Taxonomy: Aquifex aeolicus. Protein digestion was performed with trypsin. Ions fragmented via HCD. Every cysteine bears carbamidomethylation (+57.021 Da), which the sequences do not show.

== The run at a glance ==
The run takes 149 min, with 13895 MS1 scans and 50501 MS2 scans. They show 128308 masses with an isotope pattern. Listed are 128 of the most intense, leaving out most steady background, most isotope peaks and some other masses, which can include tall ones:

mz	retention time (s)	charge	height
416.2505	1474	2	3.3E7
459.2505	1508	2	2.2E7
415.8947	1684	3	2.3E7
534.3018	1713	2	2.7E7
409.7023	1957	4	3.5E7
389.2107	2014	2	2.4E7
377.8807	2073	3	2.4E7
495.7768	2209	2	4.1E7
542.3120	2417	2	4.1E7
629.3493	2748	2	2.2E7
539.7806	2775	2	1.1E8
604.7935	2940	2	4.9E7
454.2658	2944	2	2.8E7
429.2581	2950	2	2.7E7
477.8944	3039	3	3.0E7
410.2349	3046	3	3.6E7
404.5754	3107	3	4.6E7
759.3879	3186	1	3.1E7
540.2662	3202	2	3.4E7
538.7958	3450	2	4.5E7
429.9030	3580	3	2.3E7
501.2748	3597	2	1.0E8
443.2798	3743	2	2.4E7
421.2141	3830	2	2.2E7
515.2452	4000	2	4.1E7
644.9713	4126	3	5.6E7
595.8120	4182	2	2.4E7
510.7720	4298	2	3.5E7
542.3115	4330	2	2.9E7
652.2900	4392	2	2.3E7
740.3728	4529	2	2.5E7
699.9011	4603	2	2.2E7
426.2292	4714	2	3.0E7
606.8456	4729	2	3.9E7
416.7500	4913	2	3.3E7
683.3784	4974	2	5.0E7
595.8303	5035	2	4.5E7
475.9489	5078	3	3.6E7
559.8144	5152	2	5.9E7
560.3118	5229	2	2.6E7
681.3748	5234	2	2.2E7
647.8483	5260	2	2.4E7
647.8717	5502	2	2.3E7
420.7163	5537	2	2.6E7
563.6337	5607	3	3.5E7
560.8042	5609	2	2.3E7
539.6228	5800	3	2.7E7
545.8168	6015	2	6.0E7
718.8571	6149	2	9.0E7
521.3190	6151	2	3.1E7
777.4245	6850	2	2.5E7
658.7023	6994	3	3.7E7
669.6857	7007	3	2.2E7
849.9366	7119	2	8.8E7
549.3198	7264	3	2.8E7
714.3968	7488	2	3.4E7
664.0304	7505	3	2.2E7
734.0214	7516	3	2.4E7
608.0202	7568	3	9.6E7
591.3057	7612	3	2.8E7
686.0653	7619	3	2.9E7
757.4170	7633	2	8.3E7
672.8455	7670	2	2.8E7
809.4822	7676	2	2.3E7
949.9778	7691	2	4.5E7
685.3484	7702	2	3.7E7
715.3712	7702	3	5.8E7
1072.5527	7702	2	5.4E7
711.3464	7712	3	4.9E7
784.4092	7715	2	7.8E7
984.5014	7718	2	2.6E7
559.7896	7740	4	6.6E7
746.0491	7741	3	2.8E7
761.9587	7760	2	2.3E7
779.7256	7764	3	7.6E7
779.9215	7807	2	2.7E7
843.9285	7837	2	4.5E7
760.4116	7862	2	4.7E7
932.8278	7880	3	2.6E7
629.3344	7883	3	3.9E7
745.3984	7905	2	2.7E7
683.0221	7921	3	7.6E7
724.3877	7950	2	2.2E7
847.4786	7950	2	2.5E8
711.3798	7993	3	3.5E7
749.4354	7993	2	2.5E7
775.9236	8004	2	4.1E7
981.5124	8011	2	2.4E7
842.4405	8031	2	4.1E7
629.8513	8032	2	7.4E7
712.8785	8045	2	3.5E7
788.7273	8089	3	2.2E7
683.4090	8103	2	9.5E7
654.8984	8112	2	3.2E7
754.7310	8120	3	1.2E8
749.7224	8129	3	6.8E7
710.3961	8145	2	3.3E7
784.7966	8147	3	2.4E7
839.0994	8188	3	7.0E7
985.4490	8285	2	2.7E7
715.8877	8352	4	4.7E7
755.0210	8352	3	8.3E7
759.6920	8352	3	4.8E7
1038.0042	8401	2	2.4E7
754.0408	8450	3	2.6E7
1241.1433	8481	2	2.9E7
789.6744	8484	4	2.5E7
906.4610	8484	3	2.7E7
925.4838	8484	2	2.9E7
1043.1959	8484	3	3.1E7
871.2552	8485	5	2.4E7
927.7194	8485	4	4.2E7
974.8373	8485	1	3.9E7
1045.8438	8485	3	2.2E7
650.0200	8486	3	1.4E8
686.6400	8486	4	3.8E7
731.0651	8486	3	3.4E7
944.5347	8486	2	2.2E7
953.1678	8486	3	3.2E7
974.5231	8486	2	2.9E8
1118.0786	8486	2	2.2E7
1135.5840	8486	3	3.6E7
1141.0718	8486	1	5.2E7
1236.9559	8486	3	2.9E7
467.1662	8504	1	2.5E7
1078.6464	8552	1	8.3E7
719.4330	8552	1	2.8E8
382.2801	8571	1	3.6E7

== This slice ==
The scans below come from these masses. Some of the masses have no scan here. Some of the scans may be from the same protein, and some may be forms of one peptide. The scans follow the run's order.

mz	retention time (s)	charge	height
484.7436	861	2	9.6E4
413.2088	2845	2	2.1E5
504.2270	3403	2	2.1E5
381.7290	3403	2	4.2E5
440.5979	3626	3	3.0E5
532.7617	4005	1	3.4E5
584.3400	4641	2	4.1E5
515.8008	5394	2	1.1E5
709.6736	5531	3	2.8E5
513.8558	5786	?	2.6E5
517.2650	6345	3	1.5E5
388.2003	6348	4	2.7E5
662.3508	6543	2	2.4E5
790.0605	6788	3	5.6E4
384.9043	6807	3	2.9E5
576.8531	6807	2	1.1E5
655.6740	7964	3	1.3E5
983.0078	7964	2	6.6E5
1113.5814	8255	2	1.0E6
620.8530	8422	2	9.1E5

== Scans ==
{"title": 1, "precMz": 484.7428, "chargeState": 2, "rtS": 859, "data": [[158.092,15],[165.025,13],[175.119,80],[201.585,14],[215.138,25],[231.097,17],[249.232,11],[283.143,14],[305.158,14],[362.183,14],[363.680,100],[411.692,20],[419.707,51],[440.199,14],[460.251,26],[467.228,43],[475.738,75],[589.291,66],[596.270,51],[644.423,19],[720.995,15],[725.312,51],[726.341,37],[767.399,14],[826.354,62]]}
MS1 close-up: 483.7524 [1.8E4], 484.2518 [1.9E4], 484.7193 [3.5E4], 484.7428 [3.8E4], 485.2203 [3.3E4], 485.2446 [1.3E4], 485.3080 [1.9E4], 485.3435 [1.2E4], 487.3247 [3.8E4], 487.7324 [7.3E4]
Identified fragments: y6^2 = 363.68 | y1 = 175.12 | parent-H2O^2 = 475.74 | y5 = 589.29 | y6 = 726.34 | y4 = 460.25 | a2 = 215.14 | y1-NH3 = 158.09 | b3-H2O = 362.18
What it could be:
  ELHEEVGR (good)
Probably co-isolated: AATEEYER/2 at m/z 484.72, with y3 = 467.23 | y4 = 596.27 | y5 = 725.31 | y6 = 826.35

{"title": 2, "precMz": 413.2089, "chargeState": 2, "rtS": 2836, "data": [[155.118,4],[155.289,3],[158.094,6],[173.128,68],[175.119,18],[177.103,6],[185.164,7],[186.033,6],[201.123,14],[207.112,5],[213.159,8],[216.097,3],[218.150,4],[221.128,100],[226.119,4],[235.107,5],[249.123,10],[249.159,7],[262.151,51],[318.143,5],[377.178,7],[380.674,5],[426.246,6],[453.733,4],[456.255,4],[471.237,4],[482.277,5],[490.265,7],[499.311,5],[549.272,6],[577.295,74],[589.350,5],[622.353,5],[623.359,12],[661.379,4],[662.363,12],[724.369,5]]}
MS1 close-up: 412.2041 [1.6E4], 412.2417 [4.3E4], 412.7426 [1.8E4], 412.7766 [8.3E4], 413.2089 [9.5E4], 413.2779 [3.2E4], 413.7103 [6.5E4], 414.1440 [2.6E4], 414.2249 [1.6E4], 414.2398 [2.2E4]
Identified fragments: a2 = 221.13 | y5 = 577.30 | int. SI-CO = 173.13 | y2 = 262.15 | y1 = 175.12 | int. SI = 201.12 | b2 = 249.12 | y4 = 490.27 | y3 = 377.18 | y1-NH3 = 158.09 | y6 = 724.37 | b3-H2O = 318.14 | int. FS-CO = 207.11 | int. FS = 235.11
What it could be:
  TFSIDSR (firm)

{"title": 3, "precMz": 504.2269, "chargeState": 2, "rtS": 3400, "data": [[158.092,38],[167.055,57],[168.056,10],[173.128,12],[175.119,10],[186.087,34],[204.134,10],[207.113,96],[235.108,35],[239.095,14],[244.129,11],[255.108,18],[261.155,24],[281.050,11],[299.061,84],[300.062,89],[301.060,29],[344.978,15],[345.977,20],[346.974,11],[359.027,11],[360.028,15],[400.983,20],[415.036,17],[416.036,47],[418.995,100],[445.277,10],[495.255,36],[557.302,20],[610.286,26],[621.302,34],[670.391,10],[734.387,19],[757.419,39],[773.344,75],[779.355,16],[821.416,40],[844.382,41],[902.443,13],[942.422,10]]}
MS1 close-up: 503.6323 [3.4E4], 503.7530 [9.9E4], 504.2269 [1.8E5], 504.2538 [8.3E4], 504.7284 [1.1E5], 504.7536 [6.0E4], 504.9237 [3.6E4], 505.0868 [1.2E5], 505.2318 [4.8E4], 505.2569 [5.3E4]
Identified fragments: a2 = 207.11 | y6 = 773.34 | y7 = 844.38 | y4 = 495.26 | b2 = 235.11 | y5 = 610.29 | y2 = 261.16 | y2-NH3 = 244.13
What it could be:
  YAYDSFNK (firm)

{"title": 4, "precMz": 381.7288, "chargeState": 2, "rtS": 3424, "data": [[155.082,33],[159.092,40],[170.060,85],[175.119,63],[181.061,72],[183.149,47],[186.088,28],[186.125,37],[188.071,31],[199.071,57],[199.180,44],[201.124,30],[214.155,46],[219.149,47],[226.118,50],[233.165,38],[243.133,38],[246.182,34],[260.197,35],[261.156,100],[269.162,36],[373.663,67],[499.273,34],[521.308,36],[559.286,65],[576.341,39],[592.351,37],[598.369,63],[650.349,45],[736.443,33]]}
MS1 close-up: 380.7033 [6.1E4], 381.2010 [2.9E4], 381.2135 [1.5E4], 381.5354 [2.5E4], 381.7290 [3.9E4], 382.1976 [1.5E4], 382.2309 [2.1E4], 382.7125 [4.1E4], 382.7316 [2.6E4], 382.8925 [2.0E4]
Identified fragments: none made
What it could be: no confident match

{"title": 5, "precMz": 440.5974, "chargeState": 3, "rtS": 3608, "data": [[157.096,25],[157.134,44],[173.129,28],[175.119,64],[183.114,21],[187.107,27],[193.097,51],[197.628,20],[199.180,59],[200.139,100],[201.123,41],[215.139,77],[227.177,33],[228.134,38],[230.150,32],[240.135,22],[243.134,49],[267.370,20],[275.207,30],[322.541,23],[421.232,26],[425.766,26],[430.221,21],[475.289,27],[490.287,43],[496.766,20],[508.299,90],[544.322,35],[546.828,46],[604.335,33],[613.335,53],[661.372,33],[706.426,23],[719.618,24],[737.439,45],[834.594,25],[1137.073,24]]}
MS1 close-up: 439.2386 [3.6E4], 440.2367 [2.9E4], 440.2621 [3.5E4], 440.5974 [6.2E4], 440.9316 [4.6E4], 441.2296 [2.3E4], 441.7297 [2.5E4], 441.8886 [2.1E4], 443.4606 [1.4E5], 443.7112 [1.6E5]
Identified fragments: a2 = 200.14 | y4 = 508.30 | y1 = 175.12 | y9^2 = 546.83 | y6 = 737.44 | y8^2 = 490.29 | b2 = 228.13 | y7^2 = 425.77
What it could be:
  NLIEITKPHVR (firm)

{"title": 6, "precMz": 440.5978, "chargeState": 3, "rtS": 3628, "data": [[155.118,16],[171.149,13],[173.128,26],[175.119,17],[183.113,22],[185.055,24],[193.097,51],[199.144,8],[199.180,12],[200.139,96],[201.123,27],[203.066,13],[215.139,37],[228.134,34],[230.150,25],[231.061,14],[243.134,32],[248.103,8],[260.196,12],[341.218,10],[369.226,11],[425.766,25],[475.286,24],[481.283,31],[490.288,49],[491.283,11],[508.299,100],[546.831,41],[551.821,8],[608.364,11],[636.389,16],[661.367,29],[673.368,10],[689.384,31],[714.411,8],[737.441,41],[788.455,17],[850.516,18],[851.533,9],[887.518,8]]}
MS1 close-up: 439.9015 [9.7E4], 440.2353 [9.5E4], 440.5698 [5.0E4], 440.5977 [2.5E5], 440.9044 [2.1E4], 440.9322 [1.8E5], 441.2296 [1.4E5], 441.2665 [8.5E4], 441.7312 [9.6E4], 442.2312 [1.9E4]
Same precursor as scan 5 and at about the same time. Recurring here: scan 5's b2, y1, y4, y6, y7^2, y8^2 and y9^2.
Identified fragments: y4 = 508.30 | a2 = 200.14 | y8^2 = 490.29 | y9^2 = 546.83 | y6 = 737.44 | int. IT = 215.14 | b2 = 228.13 | int. IE = 243.13 | y8-H2O^2 = 481.28 | y7^2 = 425.77 | int. TK = 230.15 | y7 = 850.52 | y1 = 175.12 | y5 = 636.39 | y6^2 = 369.23 | b3 = 341.22
What it could be:
  NLIEITKPHVR (firm)

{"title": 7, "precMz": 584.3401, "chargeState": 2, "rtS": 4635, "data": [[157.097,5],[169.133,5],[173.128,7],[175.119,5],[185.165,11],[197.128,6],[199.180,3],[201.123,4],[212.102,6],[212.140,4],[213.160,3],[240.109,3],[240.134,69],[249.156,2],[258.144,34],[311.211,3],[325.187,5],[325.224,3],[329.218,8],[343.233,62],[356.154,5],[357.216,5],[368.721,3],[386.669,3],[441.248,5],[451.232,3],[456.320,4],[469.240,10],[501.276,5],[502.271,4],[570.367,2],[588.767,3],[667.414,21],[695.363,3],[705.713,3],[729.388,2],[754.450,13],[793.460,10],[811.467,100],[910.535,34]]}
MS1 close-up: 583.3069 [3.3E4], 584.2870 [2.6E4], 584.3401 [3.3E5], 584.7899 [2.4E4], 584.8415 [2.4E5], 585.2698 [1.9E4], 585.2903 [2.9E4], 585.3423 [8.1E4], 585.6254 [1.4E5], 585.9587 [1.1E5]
Identified fragments: y8 = 811.47 | b3-H2O = 240.13 | y3 = 343.23 | b3 = 258.14 | y9 = 910.54 | y6 = 667.41 | y7 = 754.45 | int. LV-CO = 185.17 | y8-H2O = 793.46 | a4 = 329.22 | int. SL-CO = 173.13 | int. PV = 197.13 | int. PN = 212.10 | int. PNI = 325.19 | b6 = 501.28 | b4 = 357.22 | int. PV-CO = 169.13 | int. VG = 157.10 | int. SL = 201.12 | y4 = 456.32 | y7-H2O^2 = 368.72 | y3-H2O = 325.22 | int. LV = 213.16 | y5 = 570.37
What it could be:
  GSLVGSPNIPVK (firm)

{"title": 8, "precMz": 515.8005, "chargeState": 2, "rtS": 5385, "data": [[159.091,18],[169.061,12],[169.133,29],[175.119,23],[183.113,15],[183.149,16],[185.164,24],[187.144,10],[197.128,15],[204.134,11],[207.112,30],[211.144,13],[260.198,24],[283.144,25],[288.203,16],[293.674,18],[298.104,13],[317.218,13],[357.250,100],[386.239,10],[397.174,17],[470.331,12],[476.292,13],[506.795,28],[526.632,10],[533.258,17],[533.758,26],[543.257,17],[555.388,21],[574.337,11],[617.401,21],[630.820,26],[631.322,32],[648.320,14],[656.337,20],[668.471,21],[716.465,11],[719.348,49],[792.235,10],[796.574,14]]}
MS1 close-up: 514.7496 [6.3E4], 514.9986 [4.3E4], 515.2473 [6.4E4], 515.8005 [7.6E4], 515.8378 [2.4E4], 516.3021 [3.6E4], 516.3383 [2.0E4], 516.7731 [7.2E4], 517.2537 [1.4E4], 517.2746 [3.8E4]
Identified fragments: y3 = 357.25 | parent-H2O^2 = 506.80 | y2 = 260.20 | y5 = 617.40 | b6-H2O = 656.34 | b4-NH3 = 397.17 | b5-H2O = 543.26 | b3-NH3 = 298.10 | y4 = 470.33 | b2-NH3 = 169.06 | y6 = 716.47
What it could be:
  QGEVFIPLK (firm)

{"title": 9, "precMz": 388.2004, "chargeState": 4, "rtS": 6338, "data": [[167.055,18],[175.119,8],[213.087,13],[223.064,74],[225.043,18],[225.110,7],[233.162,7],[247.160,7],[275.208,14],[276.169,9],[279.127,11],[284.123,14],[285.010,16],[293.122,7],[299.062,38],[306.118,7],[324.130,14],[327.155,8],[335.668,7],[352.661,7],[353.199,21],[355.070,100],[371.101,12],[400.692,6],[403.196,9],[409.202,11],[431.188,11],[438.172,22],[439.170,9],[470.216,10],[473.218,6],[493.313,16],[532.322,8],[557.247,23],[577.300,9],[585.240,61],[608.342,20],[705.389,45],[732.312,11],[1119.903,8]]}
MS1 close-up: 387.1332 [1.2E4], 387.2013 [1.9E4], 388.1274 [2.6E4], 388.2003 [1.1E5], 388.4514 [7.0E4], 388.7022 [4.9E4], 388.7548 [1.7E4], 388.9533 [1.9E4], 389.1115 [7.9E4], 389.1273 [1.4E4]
Identified fragments: b5 = 585.24 | y6 = 705.39 | a5 = 557.25 | int. DAHN = 438.17 | y6^2 = 353.20 | y5 = 608.34 | y4 = 493.31 | int. DAH = 324.13 | b5-H2O^2 = 284.12 | y2 = 275.21 | b6 = 732.31 | int. AHNF = 470.22 | y4^2 = 247.16 | b5^2 = 293.12
What it could be:
  FDAHNFIPDAFKK (firm)

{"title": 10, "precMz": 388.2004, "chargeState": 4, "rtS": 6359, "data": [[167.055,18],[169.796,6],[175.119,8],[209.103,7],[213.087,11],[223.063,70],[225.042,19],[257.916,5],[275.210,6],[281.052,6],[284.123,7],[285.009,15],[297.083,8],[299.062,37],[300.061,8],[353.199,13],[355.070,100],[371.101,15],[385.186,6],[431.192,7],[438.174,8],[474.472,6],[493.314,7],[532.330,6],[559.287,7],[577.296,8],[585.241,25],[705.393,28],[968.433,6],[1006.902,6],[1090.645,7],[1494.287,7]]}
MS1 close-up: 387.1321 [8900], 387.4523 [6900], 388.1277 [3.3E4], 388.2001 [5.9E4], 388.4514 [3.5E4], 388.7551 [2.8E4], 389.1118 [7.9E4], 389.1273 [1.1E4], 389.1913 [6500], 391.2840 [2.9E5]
The same precursor as scan 9 and at about the same time. The peaks in common include scan 9's b5, y2, y4, y6 and y6^2.
Identified fragments: y6 = 705.39 | b5 = 585.24 | y6^2 = 353.20 | b5-H2O^2 = 284.12 | y4 = 493.31 | y2 = 275.21
What it could be:
  FDAHNFIPDAFKK (good)

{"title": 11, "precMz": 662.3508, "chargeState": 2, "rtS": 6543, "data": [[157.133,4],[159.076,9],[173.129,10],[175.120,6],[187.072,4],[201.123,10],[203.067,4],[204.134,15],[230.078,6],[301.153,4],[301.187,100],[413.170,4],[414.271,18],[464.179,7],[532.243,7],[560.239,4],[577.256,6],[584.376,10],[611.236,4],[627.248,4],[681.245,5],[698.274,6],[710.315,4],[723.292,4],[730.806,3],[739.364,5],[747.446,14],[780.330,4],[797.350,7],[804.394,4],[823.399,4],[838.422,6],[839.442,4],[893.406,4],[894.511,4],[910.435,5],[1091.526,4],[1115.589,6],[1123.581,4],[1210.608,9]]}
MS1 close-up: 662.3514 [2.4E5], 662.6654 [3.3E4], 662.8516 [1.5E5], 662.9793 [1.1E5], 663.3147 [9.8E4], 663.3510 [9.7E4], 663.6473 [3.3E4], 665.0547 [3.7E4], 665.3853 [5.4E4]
Identified fragments: y3 = 301.19 | y4 = 414.27 | y2 = 204.13 | y7 = 747.45 | y6 = 584.38 | a2 = 173.13 | b2 = 201.12 | y11 = 1210.61 | int. SDNF = 464.18 | int. DN = 230.08 | b5 = 577.26 | b8 = 910.44 | b4-NH3 = 413.17 | int. SD = 203.07 | y8 = 894.51 | y10 = 1123.58 | b5-NH3 = 560.24 | b6-NH3 = 723.29 | b8-NH3 = 893.41
What it could be:
  ISDNFYAVIPGK (firm)

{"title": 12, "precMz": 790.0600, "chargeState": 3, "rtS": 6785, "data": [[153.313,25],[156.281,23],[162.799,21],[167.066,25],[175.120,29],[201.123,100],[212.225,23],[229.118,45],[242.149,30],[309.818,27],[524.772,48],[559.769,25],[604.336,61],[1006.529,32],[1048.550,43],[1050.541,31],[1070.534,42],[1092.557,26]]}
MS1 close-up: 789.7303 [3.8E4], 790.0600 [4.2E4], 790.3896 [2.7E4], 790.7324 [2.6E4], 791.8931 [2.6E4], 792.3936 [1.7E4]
Identified fragments: none made
What it could be: unidentified

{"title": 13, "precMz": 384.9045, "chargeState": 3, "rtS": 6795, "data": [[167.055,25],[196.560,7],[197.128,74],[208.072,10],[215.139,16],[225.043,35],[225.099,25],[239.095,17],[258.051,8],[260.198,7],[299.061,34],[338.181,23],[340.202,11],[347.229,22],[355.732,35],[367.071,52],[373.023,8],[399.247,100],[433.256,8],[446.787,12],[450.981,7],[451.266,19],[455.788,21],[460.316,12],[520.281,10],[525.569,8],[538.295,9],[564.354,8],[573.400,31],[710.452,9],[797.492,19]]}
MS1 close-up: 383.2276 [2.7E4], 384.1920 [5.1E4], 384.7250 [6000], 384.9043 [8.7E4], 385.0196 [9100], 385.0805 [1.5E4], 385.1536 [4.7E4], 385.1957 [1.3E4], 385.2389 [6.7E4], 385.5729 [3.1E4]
Identified fragments: y7^2 = 399.25 | y6^2 = 355.73 | y5 = 573.40 | int. SH = 225.10 | int. LSH = 338.18 | y3 = 347.23 | y8^2 = 455.79 | y7 = 797.49 | int. LLSH = 451.27 | a2 = 215.14 | y4 = 460.32 | y8-H2O^2 = 446.79 | y6 = 710.45 | y2 = 260.20
What it could be:
  ELLSHLLSIK (firm)

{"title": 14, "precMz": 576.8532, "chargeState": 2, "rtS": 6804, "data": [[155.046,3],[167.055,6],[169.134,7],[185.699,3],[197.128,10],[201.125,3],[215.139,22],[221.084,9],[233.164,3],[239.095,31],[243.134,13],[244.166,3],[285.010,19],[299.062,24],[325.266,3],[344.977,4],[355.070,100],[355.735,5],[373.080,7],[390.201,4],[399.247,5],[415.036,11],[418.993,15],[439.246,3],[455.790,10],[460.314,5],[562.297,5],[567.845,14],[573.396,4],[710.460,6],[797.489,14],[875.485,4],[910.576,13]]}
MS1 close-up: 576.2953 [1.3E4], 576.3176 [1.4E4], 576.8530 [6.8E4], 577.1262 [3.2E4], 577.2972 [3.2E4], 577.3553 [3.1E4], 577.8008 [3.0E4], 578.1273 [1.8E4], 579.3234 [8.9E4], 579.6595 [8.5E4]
The same neutral mass as scan 13, in a different charge state and at about the same time. The peaks in common include that scan's y4, y5, y6, y6^2, y7, y7^2 and y8^2.
Identified fragments: a2 = 215.14 | parent-H2O^2 = 567.85 | y7 = 797.49 | b2 = 243.13 | y8 = 910.58 | y8^2 = 455.79 | y6 = 710.46 | y6^2 = 355.74 | y4 = 460.31 | b5-H2O = 562.30 | y7^2 = 399.25 | y5 = 573.40 | b8-H2O = 875.49
What it could be:
  ELLSHLLSIK (firm)

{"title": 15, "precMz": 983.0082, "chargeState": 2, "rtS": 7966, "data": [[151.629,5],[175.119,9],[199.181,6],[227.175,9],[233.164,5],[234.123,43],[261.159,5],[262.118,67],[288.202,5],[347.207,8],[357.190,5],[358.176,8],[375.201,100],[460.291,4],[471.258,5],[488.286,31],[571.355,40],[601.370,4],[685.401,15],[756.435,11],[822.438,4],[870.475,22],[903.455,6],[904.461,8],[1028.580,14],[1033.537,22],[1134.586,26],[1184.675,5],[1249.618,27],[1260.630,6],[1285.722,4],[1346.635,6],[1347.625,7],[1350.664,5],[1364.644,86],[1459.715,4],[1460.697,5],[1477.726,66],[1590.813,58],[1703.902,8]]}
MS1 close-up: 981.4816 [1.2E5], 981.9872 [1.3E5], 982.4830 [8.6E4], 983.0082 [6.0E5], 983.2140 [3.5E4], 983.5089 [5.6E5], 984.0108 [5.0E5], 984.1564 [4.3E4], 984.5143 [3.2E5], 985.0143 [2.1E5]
Identified fragments: b3 = 375.20 | y12 = 1364.64 | b2 = 262.12 | y13 = 1477.73 | y14 = 1590.81 | a2 = 234.12 | y5 = 571.36 | b4 = 488.29 | y11 = 1249.62 | y10 = 1134.59 | y9 = 1033.54 | y8 = 870.48 | y6 = 685.40 | y7 = 756.44 | y1 = 175.12 | int. IL = 227.18 | b3-NH3 = 358.18 | y15 = 1703.90 | a3 = 347.21 | y12-NH3 = 1347.63 | int. IL-CO = 199.18 | y12-H2O = 1346.64 | int. FI = 261.16 | b4-NH3 = 471.26 | y13-NH3 = 1460.70 | y2 = 288.20 | b3-H2O = 357.19 | int. FI-CO = 233.16 | a4 = 460.29 | b5 = 601.37 | y13-H2O = 1459.72
What it could be:
  NFILIDDTYNANPVSLR (firm)

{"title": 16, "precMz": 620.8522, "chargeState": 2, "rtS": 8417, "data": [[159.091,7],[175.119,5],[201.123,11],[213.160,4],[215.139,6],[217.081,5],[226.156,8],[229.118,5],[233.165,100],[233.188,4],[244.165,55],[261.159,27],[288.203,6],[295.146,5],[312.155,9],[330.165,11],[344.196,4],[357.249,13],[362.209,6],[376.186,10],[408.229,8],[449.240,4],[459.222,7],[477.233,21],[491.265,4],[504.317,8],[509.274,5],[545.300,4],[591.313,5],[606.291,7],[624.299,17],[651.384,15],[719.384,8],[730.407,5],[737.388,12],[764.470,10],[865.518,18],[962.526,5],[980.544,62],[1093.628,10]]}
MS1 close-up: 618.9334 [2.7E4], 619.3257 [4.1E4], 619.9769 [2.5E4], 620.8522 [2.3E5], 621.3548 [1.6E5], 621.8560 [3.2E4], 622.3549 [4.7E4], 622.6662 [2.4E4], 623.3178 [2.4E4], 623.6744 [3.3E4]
Identified fragments: a2 = 233.17 | y8 = 980.54 | y2 = 244.17 | b2 = 261.16 | b4 = 477.23 | y7 = 865.52 | y5 = 651.38 | y3 = 357.25 | b6 = 737.39 | int. LDT = 330.17 | int. LD-CO = 201.12 | b3 = 376.19 | y9 = 1093.63 | y6 = 764.47 | int. LDT-H2O = 312.16 | y4 = 504.32 | y2-H2O = 226.16 | int. LFF = 408.23 | b4-H2O = 459.22 | int. TL = 215.14 | int. TLF = 362.21 | int. LD = 229.12 | int. FF = 295.15 | int. DT = 217.08 | int. TLFF = 509.27 | y8-H2O = 962.53 | a4 = 449.24 | int. TLF-H2O = 344.20
What it could be:
  FLDTLFFLPK (firm)

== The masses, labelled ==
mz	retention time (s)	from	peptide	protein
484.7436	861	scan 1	ELHEEVGR	murF
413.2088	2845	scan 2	TFSIDSR	murF
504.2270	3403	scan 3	YAYDSFNK	murF
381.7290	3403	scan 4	unknown	-
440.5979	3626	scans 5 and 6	NLIEITKPHVR	murF
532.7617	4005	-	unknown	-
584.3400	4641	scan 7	GSLVGSPNIPVK	murF
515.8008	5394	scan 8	QGEVFIPLK	murF
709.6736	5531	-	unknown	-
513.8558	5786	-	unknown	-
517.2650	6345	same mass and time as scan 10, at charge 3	FDAHNFIPDAFKK	murF
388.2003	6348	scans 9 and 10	FDAHNFIPDAFKK	murF
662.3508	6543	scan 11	ISDNFYAVIPGK	murF
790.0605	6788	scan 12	unknown	-
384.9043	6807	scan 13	ELLSHLLSIK	murF
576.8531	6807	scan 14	ELLSHLLSIK	murF
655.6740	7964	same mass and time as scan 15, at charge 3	NFILIDDTYNANPVSLR	murF
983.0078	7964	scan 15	NFILIDDTYNANPVSLR	murF
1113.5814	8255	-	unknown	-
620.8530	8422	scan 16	FLDTLFFLPK	murF

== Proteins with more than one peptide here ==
- Scans 1, 2, 3, 5, 6, 7, 8, 9, 10, 11, 13, 14, 15 and 16: 11 peptides of UDP-N-acetylmuramoyl-tripeptide--D-alanyl-D-alanine ligase (murF, O67002). These scans cover residues 14-32, 36-44, 48-60, 118-127, 171-181, 211-232, 314-330, 359-366 and 386-393 of its 445 residues.